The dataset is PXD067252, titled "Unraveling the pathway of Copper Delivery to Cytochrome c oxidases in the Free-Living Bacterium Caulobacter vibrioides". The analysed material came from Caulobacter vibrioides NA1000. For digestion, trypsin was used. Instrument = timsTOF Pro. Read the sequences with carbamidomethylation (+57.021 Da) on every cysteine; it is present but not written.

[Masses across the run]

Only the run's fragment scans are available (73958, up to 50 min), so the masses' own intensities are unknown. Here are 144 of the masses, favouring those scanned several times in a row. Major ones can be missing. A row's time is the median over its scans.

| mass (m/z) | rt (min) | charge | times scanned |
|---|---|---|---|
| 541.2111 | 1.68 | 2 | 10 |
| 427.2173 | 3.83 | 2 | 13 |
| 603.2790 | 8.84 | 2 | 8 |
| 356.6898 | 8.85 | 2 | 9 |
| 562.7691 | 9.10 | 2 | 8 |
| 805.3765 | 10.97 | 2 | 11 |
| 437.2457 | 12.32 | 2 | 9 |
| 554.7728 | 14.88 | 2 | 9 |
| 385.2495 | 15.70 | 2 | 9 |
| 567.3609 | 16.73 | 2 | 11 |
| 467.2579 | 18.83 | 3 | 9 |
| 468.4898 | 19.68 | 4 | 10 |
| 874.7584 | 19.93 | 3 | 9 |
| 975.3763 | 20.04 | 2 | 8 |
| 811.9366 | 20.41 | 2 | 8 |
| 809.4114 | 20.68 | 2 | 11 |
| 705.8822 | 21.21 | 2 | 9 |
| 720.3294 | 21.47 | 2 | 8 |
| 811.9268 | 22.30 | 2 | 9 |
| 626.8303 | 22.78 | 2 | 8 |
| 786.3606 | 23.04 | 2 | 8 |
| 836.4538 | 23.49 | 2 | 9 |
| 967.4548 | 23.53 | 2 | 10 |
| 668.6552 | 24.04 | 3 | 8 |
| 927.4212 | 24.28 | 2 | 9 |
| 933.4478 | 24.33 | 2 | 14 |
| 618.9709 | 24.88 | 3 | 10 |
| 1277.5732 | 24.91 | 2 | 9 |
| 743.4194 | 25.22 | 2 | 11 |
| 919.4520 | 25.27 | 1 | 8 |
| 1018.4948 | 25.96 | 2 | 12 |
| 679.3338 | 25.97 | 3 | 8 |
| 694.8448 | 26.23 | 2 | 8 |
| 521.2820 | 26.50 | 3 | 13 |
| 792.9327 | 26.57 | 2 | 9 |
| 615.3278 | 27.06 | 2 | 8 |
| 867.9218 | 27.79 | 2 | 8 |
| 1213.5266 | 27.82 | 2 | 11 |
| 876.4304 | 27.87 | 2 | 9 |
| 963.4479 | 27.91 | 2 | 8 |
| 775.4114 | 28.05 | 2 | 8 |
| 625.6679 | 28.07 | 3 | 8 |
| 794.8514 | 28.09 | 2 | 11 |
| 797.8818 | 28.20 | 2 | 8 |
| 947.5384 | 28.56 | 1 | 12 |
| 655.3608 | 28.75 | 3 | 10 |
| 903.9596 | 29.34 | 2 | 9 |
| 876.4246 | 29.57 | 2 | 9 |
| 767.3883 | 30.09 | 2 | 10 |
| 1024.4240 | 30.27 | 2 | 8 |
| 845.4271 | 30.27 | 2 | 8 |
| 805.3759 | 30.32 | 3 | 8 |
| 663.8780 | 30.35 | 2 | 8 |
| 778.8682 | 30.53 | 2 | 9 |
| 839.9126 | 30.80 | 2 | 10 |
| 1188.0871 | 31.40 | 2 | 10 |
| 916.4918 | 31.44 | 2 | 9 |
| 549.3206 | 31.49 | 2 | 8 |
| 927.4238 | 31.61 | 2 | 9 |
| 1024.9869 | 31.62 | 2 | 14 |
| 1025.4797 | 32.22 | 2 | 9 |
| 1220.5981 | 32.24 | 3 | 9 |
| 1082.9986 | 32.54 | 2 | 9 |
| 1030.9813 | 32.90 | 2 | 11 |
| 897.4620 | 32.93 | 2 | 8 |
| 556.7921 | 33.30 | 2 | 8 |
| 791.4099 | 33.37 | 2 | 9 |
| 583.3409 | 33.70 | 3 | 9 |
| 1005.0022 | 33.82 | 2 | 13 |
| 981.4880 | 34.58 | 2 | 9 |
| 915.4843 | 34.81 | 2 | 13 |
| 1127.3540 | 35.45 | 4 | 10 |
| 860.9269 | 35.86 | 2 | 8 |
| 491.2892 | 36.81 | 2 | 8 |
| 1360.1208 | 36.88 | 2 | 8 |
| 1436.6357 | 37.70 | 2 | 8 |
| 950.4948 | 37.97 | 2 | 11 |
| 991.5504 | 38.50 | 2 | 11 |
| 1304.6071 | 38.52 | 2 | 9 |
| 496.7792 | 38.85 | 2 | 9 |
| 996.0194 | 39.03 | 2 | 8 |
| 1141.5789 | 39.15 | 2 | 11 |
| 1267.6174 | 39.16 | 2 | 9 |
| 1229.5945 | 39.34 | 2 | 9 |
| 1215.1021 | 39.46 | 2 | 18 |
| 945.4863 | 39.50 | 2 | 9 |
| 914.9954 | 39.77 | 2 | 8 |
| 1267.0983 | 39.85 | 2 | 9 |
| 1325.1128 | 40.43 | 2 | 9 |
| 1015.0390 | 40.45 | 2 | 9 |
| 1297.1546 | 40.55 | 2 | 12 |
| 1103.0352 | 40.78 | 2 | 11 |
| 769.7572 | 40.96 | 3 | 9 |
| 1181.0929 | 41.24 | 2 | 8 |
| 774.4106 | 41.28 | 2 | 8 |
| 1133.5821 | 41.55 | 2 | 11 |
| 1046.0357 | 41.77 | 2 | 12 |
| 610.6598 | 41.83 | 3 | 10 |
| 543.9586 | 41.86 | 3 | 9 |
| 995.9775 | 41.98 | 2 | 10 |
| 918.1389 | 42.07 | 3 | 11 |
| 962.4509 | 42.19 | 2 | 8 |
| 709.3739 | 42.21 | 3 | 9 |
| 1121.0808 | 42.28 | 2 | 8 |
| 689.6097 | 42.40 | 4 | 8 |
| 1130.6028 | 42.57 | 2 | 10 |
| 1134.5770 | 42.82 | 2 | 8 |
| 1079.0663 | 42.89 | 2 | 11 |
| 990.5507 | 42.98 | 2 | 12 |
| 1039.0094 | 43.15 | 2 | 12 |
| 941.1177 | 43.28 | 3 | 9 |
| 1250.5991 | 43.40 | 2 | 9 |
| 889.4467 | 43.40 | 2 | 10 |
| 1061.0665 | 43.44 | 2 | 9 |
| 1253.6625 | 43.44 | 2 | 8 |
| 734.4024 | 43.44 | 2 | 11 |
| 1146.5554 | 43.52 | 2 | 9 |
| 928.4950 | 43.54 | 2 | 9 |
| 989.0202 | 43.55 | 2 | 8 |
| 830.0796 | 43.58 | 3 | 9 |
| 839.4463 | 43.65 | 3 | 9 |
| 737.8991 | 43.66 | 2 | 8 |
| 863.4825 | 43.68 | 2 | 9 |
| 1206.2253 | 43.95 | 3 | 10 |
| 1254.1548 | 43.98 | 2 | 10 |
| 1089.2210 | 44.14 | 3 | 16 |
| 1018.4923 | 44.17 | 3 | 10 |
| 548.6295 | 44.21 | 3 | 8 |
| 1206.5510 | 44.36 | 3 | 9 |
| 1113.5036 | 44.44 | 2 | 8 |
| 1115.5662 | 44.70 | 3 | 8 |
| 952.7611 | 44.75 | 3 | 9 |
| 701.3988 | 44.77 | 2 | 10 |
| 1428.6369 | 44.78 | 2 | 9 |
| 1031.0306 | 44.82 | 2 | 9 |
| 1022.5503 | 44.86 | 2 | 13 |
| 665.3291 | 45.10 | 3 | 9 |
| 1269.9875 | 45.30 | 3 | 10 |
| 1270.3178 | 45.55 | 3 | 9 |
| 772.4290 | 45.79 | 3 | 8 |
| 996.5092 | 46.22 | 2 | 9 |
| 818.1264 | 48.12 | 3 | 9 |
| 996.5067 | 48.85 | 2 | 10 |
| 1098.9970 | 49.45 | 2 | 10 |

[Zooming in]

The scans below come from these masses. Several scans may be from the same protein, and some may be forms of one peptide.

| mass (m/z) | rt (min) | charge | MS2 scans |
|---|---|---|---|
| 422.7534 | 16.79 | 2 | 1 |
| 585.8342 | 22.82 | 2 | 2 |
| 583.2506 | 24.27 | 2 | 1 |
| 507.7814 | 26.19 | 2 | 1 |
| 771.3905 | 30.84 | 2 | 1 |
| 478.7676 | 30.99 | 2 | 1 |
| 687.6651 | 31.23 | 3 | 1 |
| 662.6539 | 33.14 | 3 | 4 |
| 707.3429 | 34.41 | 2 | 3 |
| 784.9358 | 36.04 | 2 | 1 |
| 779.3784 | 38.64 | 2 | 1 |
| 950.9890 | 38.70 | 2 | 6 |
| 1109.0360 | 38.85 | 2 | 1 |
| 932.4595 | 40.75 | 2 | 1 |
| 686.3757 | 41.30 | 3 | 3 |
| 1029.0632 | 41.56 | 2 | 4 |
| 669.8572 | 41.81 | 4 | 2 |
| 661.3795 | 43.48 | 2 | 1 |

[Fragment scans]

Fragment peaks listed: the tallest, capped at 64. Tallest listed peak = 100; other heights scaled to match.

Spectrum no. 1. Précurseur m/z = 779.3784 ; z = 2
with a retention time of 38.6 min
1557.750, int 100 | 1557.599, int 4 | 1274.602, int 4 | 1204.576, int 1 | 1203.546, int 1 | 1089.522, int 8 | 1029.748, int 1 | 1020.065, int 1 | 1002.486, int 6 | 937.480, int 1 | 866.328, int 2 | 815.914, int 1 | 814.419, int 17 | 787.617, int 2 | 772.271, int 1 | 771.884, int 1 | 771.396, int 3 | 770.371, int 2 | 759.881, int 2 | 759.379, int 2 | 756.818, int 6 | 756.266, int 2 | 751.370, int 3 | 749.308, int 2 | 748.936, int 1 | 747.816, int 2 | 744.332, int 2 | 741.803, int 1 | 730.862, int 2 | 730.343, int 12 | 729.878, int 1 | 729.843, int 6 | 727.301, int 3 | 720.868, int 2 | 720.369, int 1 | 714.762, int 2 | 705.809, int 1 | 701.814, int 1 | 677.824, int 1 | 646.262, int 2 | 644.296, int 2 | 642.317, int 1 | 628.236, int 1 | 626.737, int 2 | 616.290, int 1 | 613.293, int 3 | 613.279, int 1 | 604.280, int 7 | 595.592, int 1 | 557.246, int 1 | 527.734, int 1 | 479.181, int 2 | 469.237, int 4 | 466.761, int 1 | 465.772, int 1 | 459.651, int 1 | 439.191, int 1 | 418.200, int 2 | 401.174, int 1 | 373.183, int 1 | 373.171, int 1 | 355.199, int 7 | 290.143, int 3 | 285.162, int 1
Best candidate: KAPDGSNLPGLM(+15.99)DAR [0.60]
Source protein: ORF6N domain protein (CCNA_03466, A0A0H3CDC7), if the peptide is right
Labelled peaks: 1002.486 -> y9, 1089.522 -> y10, 469.237 -> b5, 937.480 -> b10, 604.280 -> y5-NH3, 770.371 -> precursor-H2O^2+

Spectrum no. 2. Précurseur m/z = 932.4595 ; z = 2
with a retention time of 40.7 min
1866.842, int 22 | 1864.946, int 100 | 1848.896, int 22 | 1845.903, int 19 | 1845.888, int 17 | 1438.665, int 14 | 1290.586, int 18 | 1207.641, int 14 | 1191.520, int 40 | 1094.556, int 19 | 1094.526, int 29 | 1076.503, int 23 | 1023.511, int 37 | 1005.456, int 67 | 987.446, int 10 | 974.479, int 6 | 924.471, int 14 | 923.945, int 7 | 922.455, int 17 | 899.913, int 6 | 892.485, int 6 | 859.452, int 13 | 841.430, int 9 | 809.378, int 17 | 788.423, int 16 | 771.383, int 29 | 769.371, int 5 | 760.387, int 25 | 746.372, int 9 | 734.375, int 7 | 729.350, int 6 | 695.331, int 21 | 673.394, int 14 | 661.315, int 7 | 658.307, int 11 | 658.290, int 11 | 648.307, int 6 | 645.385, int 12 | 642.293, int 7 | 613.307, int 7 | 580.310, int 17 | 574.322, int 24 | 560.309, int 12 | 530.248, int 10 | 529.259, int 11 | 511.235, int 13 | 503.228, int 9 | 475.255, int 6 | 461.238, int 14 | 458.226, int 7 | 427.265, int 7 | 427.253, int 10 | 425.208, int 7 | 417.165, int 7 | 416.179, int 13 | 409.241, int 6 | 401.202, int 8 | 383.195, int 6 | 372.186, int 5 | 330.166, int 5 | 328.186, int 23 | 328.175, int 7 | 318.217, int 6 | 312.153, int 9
Best candidate: IDVVFVDAPCTGAGTWR [0.90]
Source protein: tRNA/rRNA methyltransferase (CCNA_01691, A0A0H3C8K3)
Labelled peaks: 1005.456 -> y9, 503.228 -> y9^2+, 1076.503 -> y10, 1191.520 -> y11, 1290.586 -> y12, 328.186 -> b3, 427.253 -> b4, 574.322 -> b5, 673.394 -> b6, 788.423 -> b7, 859.452 -> b8, 987.446 -> y9-H2O, 530.248 -> y10-NH3^2+, 409.241 -> b4-H2O, 841.430 -> b8-H2O, 923.945 -> precursor-NH3^2+, 383.195 -> int. VDAP, 461.238 -> int. DVVF
Likely co-fragmented peptide: ELSAEQIATLNDYLER, 2+, precursor 932.96. Ions: 330.166 -> b3, 401.202 -> b4, 580.310 -> y4, 658.307 -> b6, 695.331 -> y5, 771.383 -> b7, 809.378 -> y6, 922.455 -> y7, 1023.511 -> y8

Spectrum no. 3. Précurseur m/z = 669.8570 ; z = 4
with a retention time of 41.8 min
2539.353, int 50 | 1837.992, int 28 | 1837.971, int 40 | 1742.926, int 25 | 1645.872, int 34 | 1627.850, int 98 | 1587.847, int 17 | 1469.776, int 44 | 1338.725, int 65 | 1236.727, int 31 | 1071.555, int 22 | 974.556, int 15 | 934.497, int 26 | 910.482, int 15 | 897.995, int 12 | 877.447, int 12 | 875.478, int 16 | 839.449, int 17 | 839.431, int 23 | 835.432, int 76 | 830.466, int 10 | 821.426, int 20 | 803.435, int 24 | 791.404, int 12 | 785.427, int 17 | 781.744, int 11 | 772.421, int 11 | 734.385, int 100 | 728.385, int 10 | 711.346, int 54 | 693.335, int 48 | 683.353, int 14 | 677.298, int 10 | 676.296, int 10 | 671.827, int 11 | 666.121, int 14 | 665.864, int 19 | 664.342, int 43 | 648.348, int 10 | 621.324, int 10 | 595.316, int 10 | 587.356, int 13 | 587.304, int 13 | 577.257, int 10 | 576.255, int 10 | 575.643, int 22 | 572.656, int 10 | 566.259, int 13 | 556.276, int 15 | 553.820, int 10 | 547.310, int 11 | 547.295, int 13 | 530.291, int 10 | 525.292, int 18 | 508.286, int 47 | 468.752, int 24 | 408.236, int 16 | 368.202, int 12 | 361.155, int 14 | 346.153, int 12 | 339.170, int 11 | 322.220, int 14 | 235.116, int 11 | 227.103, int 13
Best candidate: HPEFTVKPIALDGVTHVTPEGYLR [0.90]
Source protein: tRNA/rRNA methyltransferase (CCNA_01691, A0A0H3C8K3)
Labelled peaks: 508.286 -> y4, 734.385 -> y6, 835.432 -> y7, 934.497 -> y8, 1071.555 -> y9, 1627.850 -> y15, 1837.971 -> y17, 2539.353 -> y23, 235.116 -> b2, 711.346 -> b6, 839.449 -> b7, 468.752 -> b8^2+, 525.292 -> b9^2+, 803.435 -> b15^2+, 1742.926 -> b16, 648.348 -> b18^3+, 910.482 -> y17-H2O^2+, 346.153 -> b3-H2O, 693.335 -> b6-H2O, 821.426 -> b7-H2O, 665.864 -> b12-H2O^2+, 1587.847 -> b15-H2O, 683.353 -> a6, 227.103 -> int. PE

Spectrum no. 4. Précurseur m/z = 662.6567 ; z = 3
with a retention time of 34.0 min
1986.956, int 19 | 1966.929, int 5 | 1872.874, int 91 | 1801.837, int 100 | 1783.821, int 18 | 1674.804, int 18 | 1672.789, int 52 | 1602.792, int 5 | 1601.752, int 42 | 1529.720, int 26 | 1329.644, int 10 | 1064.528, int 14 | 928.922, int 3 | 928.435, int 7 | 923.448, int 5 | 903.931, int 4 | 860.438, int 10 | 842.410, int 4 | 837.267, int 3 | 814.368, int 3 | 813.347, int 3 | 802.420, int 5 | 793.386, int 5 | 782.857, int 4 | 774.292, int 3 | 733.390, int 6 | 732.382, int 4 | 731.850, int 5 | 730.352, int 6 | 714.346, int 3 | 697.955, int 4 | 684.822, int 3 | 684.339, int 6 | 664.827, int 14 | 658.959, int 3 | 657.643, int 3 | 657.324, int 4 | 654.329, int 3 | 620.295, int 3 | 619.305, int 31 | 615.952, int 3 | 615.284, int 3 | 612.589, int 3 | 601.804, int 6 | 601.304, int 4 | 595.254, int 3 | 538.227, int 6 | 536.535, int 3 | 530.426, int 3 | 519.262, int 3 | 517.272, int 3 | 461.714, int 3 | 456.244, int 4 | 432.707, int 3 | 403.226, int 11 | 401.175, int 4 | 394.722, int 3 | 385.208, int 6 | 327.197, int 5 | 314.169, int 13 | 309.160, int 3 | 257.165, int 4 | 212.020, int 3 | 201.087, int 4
Best candidate: IAEAAAEEHGFGALTDVER [0.99]
Source protein: tRNA/rRNA methyltransferase (CCNA_01691, A0A0H3C8K3)
Labelled peaks: 403.226 -> y3, 619.305 -> y5, 732.382 -> y6, 860.438 -> y8, 1064.528 -> y10, 601.304 -> y11^2+, 730.352 -> y13^2+, 1601.752 -> y15, 1672.789 -> y16, 1801.837 -> y17, 1872.874 -> y18, 314.169 -> b3, 385.208 -> b4, 456.244 -> b5, 461.714 -> b9^2+, 684.339 -> b14^2+, 1783.821 -> y17-H2O, 928.435 -> y18-NH3^2+, 201.087 -> int. AE, 601.804 -> y11^2+ 13C

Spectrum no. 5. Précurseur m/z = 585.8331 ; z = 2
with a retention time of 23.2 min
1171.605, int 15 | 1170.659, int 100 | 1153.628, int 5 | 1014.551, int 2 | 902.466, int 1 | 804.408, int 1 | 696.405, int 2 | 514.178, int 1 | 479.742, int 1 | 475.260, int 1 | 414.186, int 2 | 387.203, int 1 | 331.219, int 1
Best candidate: RLPSLEAQTR [0.90]
Source protein: ORF6N domain protein (CCNA_03466, A0A0H3CDC7)
Labelled peaks: 475.260 -> y4, 804.408 -> y7, 1014.551 -> y9, 696.405 -> b6, 387.203 -> y3-NH3, 1170.659 -> precursor

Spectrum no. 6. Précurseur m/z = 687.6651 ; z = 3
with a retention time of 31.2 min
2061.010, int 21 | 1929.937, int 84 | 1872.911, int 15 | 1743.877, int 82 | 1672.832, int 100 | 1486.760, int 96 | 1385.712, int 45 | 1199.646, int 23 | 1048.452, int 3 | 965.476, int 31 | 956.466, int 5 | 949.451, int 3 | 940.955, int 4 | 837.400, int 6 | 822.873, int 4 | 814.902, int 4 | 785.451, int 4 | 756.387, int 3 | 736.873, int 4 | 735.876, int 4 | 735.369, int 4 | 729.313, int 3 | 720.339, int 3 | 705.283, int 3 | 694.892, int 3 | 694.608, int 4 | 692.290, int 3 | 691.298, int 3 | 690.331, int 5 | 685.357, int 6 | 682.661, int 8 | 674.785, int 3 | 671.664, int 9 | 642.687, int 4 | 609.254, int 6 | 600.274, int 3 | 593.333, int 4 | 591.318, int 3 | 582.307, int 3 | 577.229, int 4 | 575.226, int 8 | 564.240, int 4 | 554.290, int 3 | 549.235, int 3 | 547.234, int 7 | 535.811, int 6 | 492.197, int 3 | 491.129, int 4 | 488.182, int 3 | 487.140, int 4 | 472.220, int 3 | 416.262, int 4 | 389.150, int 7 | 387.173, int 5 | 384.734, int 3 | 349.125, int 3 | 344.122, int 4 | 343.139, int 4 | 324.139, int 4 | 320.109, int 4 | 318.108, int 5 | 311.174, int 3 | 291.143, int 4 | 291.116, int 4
Best candidate: MGEAWTADEREQQLIQR [0.99]
Source protein: Oxygen-dependent coproporphyrinogen-III oxidase (hemF, B8GZX1)
Labelled peaks: 416.262 -> y3, 785.451 -> y6, 535.811 -> y8^2+, 1199.646 -> y9, 1385.712 -> y11, 1486.760 -> y12, 1672.832 -> y13, 1743.877 -> y14, 1872.911 -> y15, 1929.937 -> y16, 965.476 -> y16^2+, 318.108 -> b3, 389.150 -> b4, 575.226 -> b5, 591.318 -> y9-H2O^2+, 735.369 -> y12-NH3^2+, 956.466 -> y16-H2O^2+, 729.313 -> b7-H2O, 547.234 -> a5, 735.876 -> y12-NH3^2+ 13C

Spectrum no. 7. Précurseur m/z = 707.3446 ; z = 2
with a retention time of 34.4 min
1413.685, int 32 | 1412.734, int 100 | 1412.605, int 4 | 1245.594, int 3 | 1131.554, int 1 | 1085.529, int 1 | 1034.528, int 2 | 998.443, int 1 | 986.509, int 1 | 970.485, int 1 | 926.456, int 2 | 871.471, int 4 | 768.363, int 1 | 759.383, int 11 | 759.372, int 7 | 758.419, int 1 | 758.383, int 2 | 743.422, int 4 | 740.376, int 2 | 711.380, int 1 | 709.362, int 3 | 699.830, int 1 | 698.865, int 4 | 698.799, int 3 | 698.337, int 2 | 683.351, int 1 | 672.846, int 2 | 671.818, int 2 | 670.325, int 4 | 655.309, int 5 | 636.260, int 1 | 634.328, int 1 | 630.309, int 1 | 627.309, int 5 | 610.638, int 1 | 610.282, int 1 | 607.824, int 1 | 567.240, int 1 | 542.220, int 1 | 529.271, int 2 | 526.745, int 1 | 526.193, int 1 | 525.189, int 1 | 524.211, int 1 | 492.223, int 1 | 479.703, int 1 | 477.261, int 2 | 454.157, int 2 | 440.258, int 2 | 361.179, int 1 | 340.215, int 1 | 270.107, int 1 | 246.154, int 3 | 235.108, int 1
Best candidate: APDGSNLPGLMDAR [0.90]
Source protein: ORF6N domain protein (CCNA_03466, A0A0H3CDC7)
Labelled peaks: 246.154 -> y2, 361.179 -> y3, 492.223 -> y4, 759.383 -> y7, 986.509 -> y9, 1245.594 -> y12, 671.818 -> y13^2+, 542.220 -> b6, 655.309 -> b7, 524.211 -> b6-H2O, 525.189 -> b6-NH3, 627.309 -> a7, 698.337 -> precursor-H2O^2+, 1413.685 -> precursor

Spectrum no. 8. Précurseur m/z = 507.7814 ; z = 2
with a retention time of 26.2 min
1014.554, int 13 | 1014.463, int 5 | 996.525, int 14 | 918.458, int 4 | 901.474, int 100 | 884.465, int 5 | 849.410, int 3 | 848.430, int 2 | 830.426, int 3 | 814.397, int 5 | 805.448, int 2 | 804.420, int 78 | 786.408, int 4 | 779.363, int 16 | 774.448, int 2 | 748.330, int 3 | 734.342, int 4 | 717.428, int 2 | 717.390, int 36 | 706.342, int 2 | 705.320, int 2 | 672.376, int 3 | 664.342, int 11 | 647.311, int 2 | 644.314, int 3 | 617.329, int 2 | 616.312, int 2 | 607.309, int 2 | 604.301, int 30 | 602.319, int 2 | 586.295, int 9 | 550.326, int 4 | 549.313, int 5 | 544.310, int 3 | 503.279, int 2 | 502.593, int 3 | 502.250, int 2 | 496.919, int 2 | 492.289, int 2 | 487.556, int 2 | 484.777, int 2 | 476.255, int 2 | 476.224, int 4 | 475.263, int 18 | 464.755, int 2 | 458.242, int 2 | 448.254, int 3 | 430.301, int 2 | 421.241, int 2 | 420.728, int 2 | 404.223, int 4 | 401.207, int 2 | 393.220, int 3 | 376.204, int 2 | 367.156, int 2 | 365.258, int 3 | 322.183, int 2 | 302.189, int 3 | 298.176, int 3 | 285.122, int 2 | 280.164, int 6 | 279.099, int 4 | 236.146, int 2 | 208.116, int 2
Best candidate: LPSLEAQTR [0.99]
Source protein: ORF6N domain protein (CCNA_03466, A0A0H3CDC7)
Labelled peaks: 404.223 -> y3, 475.263 -> y4, 604.301 -> y5, 717.390 -> y6, 804.420 -> y7, 901.474 -> y8, 298.176 -> b3, 458.242 -> y4-NH3, 586.295 -> y5-H2O, 786.408 -> y7-H2O, 280.164 -> b3-H2O, 1014.554 -> precursor

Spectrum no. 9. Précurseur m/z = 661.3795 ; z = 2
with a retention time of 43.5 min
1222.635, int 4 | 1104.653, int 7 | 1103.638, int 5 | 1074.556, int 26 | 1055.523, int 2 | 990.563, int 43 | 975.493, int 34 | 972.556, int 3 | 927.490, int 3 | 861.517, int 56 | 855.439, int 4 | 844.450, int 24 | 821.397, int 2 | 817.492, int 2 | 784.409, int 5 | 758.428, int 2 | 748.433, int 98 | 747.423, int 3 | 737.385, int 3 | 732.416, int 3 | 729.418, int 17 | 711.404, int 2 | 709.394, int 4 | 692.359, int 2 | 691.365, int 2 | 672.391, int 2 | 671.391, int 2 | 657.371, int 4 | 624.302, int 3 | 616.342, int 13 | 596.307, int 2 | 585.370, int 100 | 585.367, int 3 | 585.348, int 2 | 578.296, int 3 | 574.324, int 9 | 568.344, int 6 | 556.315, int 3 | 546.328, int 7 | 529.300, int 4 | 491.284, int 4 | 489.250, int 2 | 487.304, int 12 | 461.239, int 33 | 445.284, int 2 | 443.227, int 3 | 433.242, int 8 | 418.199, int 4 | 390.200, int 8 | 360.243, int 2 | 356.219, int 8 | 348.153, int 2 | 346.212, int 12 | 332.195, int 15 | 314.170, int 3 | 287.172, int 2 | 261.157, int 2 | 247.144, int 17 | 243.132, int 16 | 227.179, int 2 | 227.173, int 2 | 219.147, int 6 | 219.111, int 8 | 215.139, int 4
Best candidate: AFLEIYPTLVR [0.99]
Source protein: Oxygen-dependent coproporphyrinogen-III oxidase (hemF, B8GZX1)
Labelled peaks: 585.370 -> y5, 748.433 -> y6, 861.517 -> y7, 990.563 -> y8, 1103.638 -> y9, 219.111 -> b2, 332.195 -> b3, 461.239 -> b4, 574.324 -> b5, 737.385 -> b6, 568.344 -> y5-NH3, 972.556 -> y8-H2O, 443.227 -> b4-H2O, 556.315 -> b5-H2O, 433.242 -> a4, 546.328 -> a5, 709.394 -> a6, 215.139 -> int. TL, 243.132 -> int. LE, 261.157 -> int. FL, 356.219 -> int. LEI, 390.200 -> int. FLE
Likely co-fragmented peptide: VFVMDLEQALR, 2+, precursor 660.85. Ions: 247.144 -> b2, 346.212 -> b3, 616.342 -> y5, 729.418 -> y6, 844.450 -> y7, 975.493 -> y8, 1074.556 -> y9

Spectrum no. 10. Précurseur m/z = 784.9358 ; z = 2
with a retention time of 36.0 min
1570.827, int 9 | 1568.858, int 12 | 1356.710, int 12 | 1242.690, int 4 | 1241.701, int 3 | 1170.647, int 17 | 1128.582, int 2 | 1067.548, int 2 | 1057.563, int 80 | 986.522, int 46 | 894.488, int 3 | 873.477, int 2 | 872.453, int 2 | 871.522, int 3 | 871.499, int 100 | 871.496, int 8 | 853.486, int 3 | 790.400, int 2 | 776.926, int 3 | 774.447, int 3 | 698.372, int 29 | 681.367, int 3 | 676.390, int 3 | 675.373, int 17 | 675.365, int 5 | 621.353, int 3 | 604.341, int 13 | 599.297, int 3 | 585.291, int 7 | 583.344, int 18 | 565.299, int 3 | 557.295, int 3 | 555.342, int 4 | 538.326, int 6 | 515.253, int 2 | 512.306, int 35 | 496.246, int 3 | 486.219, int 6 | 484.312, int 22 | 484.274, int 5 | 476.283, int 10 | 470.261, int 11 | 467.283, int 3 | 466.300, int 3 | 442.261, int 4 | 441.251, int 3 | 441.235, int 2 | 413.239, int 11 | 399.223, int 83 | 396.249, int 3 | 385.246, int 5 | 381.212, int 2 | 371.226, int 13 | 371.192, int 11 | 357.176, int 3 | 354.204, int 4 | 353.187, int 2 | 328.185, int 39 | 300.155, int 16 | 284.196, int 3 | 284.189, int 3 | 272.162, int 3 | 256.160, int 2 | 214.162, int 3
Best candidate: VLDAIADPVAQTTVR [0.99]
Source protein: ORF6N domain protein (CCNA_03466, A0A0H3CDC7)
Labelled peaks: 476.283 -> y4, 604.341 -> y5, 675.373 -> y6, 774.447 -> y7, 871.499 -> y8, 986.522 -> y9, 1057.563 -> y10, 1170.647 -> y11, 621.353 -> y12^2+, 1356.710 -> y13, 328.185 -> b3, 399.223 -> b4, 512.306 -> b5, 583.344 -> b6, 698.372 -> b7, 894.488 -> b9, 853.486 -> y8-H2O, 381.212 -> b4-H2O, 371.226 -> a4, 484.312 -> a5, 1568.858 -> precursor, 300.155 -> int. LDA, 371.192 -> int. DAIA, 413.239 -> int. LDAI

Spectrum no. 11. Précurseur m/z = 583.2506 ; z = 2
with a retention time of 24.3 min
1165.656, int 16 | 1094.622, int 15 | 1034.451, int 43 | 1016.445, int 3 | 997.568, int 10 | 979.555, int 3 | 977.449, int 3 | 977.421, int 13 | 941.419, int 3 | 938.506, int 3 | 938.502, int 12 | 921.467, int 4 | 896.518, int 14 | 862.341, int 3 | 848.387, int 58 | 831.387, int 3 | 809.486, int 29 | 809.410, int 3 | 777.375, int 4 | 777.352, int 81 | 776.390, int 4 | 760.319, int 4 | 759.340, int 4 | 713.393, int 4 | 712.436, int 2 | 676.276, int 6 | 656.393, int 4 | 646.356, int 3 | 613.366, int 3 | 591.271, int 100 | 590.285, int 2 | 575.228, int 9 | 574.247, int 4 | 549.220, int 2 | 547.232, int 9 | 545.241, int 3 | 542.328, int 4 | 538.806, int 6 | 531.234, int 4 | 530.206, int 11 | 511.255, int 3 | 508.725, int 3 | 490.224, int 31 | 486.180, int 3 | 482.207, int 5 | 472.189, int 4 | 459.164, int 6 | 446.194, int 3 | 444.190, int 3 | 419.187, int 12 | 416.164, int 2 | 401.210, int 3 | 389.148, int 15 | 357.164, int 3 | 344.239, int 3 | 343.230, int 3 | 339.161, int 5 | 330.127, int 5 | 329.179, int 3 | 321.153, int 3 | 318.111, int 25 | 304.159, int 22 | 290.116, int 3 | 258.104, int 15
Against scan 6, this peptide measures about 895.49 Da lighter. Recurring here: that scan's b3, b4 and b5. Shifted by that mass: scan 6's y9 to 304.159 (y2 here), y11 to 490.224 (y4 here), y12 to 591.271 (y5 here), y13 to 777.352 (y6 here), y14 to 848.387 (y7 here).
Best candidate: MGEAWTADER [0.99]
Source protein: Oxygen-dependent coproporphyrinogen-III oxidase (hemF, B8GZX1)
Labelled peaks: 304.159 -> y2, 419.187 -> y3, 490.224 -> y4, 591.271 -> y5, 777.352 -> y6, 848.387 -> y7, 977.421 -> y8, 1034.451 -> y9, 318.111 -> b3, 389.148 -> b4, 575.228 -> b5, 676.276 -> b6, 862.341 -> b8, 759.340 -> y6-H2O, 760.319 -> y6-NH3, 1016.445 -> y9-H2O, 508.725 -> y9-H2O^2+, 290.116 -> a3, 547.232 -> a5, 574.247 -> precursor-H2O^2+, 444.190 -> int. GEAW

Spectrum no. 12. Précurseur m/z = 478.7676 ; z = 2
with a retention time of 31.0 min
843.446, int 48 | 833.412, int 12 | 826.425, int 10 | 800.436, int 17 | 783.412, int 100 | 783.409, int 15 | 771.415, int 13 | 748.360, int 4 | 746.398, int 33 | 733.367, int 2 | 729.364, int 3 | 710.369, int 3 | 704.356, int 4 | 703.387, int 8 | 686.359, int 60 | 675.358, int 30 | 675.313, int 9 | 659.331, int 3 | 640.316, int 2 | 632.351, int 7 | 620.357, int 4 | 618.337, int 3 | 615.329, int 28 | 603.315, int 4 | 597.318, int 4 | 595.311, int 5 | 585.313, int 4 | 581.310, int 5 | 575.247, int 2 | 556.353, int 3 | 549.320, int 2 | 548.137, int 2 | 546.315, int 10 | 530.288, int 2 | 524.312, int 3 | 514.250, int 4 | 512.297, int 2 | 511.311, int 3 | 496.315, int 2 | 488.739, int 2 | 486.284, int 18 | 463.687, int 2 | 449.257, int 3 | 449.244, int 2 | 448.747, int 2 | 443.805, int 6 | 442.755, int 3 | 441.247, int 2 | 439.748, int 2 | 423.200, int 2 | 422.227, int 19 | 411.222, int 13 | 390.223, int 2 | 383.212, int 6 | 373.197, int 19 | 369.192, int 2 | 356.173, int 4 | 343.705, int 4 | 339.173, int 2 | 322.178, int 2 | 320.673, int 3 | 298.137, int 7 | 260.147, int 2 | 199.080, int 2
Best candidate: none found

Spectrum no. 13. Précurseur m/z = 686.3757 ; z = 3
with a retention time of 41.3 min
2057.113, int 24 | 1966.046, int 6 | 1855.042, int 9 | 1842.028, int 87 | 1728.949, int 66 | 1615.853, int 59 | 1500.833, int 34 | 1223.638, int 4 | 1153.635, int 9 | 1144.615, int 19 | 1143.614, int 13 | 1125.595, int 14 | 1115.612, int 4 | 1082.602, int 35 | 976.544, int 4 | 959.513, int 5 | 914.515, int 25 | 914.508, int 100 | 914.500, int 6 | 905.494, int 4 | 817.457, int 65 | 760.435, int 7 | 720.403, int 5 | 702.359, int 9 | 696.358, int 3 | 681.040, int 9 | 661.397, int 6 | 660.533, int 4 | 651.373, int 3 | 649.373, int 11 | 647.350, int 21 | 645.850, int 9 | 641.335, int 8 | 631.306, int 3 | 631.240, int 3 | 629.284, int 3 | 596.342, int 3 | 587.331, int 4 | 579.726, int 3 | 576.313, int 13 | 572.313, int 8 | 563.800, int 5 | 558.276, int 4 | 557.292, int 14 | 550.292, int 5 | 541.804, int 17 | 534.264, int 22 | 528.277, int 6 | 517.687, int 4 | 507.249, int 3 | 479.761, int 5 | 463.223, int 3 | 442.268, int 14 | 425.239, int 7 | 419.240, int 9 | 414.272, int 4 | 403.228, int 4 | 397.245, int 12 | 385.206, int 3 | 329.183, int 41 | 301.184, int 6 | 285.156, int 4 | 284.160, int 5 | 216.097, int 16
Best candidate: TNLIDPIHAPAPPAVFEVR [0.99]
Source protein: ORF6N domain protein (CCNA_03466, A0A0H3CDC7)
Labelled peaks: 403.228 -> y3, 550.292 -> y4, 649.373 -> y5, 720.403 -> y6, 817.457 -> y7, 914.508 -> y8, 1082.602 -> y10, 541.804 -> y10^2+, 1153.635 -> y11, 645.850 -> y12^2+, 1500.833 -> y14, 1615.853 -> y15, 1728.949 -> y16, 1842.028 -> y17, 216.097 -> b2, 329.183 -> b3, 442.268 -> b4, 557.292 -> b5, 1143.614 -> b11, 572.313 -> b11^2+, 425.239 -> b4-NH3, 528.277 -> b10-NH3^2+, 1125.595 -> b11-H2O, 563.800 -> b11-NH3^2+, 1223.638 -> b12-NH3, 301.184 -> a3, 414.272 -> a4, 2057.113 -> precursor, 419.240 -> int. PIHA, 587.331 -> int. PIHAPA

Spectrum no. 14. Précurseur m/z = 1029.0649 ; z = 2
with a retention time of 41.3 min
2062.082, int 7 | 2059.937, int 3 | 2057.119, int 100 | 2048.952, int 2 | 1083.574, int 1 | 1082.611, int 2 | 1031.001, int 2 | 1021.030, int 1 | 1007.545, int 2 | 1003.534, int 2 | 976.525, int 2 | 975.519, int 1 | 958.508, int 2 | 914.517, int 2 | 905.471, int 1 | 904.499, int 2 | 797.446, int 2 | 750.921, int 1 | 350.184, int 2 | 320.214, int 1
Best candidate: TNLIDPIHAPAPPAVFEVR [0.60]
Source protein: ORF6N domain protein (CCNA_03466, A0A0H3CDC7), if the peptide is right
Labelled peaks: 914.517 -> y8, 1082.611 -> y10, 750.921 -> y14^2+, 904.499 -> b8, 975.519 -> b9, 958.508 -> b9-NH3

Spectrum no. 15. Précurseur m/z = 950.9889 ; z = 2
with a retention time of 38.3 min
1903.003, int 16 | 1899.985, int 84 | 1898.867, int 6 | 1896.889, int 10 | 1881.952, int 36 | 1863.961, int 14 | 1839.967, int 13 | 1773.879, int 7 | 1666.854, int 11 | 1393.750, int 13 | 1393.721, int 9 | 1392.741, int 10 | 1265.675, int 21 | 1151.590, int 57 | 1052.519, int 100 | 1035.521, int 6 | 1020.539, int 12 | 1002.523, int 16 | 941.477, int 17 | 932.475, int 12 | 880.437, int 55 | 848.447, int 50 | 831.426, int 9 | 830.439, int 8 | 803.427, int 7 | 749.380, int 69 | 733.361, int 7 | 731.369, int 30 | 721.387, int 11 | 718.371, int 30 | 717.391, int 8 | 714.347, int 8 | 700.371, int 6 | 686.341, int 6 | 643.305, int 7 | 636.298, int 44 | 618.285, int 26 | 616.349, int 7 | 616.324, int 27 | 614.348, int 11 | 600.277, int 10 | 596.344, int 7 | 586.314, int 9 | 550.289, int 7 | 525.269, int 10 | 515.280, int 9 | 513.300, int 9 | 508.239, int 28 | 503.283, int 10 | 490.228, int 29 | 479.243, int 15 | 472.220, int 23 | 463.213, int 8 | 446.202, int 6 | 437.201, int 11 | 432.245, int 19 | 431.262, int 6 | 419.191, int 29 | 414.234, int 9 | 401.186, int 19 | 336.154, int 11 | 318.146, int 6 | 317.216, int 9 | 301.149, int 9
Best candidate: none found
Several fragments fit a peptide of similar m/z: AYTTAQLVTAYTNANLGK, 2+, precursor 950.49. Ions: 317.216 -> y3, 336.154 -> b3, 431.262 -> y4, 437.201 -> b4, 508.239 -> b5, 636.298 -> b6, 717.391 -> y7, 749.380 -> b7, 848.447 -> b8, 1020.539 -> b10, 1392.741 -> y13

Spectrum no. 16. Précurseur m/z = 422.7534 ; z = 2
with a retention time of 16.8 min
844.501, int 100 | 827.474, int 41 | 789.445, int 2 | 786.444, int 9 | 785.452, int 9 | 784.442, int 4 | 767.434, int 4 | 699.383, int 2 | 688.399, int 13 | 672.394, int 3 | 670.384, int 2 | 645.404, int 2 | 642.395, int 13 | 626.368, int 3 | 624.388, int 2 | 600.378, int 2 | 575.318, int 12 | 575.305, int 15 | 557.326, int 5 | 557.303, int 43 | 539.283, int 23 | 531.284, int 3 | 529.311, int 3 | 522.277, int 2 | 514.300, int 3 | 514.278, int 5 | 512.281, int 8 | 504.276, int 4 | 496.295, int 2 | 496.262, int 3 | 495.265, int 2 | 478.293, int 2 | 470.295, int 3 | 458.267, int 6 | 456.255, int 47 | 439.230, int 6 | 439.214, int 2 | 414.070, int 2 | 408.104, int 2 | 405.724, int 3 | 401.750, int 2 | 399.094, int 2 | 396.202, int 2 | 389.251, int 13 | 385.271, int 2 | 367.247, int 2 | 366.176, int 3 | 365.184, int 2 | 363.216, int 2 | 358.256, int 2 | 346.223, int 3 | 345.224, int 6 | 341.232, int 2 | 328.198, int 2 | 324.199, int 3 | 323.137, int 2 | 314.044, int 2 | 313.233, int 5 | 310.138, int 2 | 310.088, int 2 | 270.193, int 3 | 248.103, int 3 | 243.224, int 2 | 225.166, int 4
Best candidate: RLADTIR [0.99]
Source protein: tRNA/rRNA methyltransferase (CCNA_01691, A0A0H3C8K3)
Labelled peaks: 389.251 -> y3, 504.276 -> y4, 575.318 -> y5, 688.399 -> y6, 270.193 -> b2, 341.232 -> b3, 456.255 -> b4, 557.303 -> b5, 670.384 -> b6, 324.199 -> b3-NH3, 439.230 -> b4-NH3, 313.233 -> a3, 529.311 -> a5, 642.395 -> a6, 844.501 -> precursor

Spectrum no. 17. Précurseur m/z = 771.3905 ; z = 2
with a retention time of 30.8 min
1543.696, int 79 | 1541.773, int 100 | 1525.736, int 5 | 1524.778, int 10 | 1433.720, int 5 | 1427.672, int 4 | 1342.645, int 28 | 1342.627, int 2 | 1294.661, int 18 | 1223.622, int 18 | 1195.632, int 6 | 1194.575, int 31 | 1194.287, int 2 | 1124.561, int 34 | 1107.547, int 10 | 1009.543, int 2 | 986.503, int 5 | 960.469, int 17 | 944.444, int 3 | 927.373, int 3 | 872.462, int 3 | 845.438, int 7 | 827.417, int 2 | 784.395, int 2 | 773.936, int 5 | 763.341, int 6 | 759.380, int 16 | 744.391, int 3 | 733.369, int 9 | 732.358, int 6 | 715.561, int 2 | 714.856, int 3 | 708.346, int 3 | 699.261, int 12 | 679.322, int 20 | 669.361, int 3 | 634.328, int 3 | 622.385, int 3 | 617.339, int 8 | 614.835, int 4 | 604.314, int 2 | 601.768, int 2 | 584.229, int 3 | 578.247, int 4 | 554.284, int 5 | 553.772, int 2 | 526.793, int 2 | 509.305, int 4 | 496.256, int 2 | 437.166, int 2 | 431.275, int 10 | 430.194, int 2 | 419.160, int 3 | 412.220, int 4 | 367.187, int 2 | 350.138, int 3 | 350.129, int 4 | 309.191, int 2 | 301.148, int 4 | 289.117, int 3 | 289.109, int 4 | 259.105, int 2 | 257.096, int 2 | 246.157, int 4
Against scan 7, this peptide measures about 128.09 Da heavier. Shared peaks include that scan's y2, y7 and y9.
Best candidate: KAPDGSNLPGLMDAR [0.90]
Source protein: ORF6N domain protein (CCNA_03466, A0A0H3CDC7)
Labelled peaks: 246.157 -> y2, 759.380 -> y7, 872.462 -> y8, 986.503 -> y9, 1342.645 -> y13, 412.220 -> b4, 1541.773 -> precursor
Likely co-fragmented peptide: DAYSFDLDADGARK, 2+, precursor 772.35. Ions: 431.275 -> y4, 437.166 -> b4, 617.339 -> y6, 699.261 -> b6, 732.358 -> y7, 927.373 -> b8, 960.469 -> y9, 1107.547 -> y10, 1194.575 -> y11

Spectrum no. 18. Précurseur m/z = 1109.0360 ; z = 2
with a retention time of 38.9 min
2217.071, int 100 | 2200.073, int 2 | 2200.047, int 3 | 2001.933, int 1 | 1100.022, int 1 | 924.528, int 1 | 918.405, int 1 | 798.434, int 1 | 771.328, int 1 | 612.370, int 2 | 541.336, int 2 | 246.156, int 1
Best candidate: TLALAAAMGNSGQIFAHDSDAR [0.60]
Source protein: tRNA/rRNA methyltransferase (CCNA_01691, A0A0H3C8K3), if the peptide is right
Labelled peaks: 246.156 -> y2, 918.405 -> y8, 541.336 -> b6, 612.370 -> b7, 1100.022 -> precursor-H2O^2+, 2217.071 -> precursor

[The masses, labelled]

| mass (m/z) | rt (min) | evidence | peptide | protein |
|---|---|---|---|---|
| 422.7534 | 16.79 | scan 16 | RLADTIR | tRNA/rRNA methyltransferase (A0A0H3C8K3) |
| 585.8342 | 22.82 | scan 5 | RLPSLEAQTR | ORF6N domain protein (A0A0H3CDC7) |
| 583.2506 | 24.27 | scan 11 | MGEAWTADER | hemF |
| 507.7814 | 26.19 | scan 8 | LPSLEAQTR | ORF6N domain protein (A0A0H3CDC7) |
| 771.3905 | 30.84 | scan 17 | KAPDGSNLPGLMDAR | ORF6N domain protein (A0A0H3CDC7) |
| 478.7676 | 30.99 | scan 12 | not assigned | - |
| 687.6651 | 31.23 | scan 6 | MGEAWTADEREQQLIQR | hemF |
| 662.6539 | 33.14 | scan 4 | IAEAAAEEHGFGALTDVER | tRNA/rRNA methyltransferase (A0A0H3C8K3) |
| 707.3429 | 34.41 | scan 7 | APDGSNLPGLMDAR | ORF6N domain protein (A0A0H3CDC7) |
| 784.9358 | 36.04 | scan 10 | VLDAIADPVAQTTVR | ORF6N domain protein (A0A0H3CDC7) |
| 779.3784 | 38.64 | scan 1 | KAPDGSNLPGLM(+15.99)DAR (uncertain) | ORF6N domain protein (A0A0H3CDC7), if the peptide is right |
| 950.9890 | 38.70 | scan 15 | not assigned | - |
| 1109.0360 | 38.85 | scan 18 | TLALAAAMGNSGQIFAHDSDAR (uncertain) | tRNA/rRNA methyltransferase (A0A0H3C8K3), if the peptide is right |
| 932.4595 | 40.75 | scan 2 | IDVVFVDAPCTGAGTWR | tRNA/rRNA methyltransferase (A0A0H3C8K3) |
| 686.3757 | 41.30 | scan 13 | TNLIDPIHAPAPPAVFEVR | ORF6N domain protein (A0A0H3CDC7) |
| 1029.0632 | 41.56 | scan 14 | TNLIDPIHAPAPPAVFEVR (uncertain) | ORF6N domain protein (A0A0H3CDC7), if the peptide is right |
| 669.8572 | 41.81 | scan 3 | HPEFTVKPIALDGVTHVTPEGYLR | tRNA/rRNA methyltransferase (A0A0H3C8K3) |
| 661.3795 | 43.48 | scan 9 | AFLEIYPTLVR | hemF |

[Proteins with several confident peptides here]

- Scans 2, 3, 4 and 16: 4 peptides of tRNA/rRNA methyltransferase (CCNA_01691, A0A0H3C8K3). These scans cover residues 88-106, 268-274, 302-318 and 379-402 of its 425 residues. Scan 18 may belong here too.
- Scans 5, 7, 8, 10, 13 and 17: 6 peptides of ORF6N domain protein (CCNA_03466, A0A0H3CDC7). These scans cover residues 2-20, 122-146 and 160-174 of its 267 residues. Scans 1 and 14 may belong here too.
- Scans 6, 9 and 11: 3 peptides of Oxygen-dependent coproporphyrinogen-III oxidase (hemF, B8GZX1). These scans cover residues 223-233 and 236-252 of its 290 residues.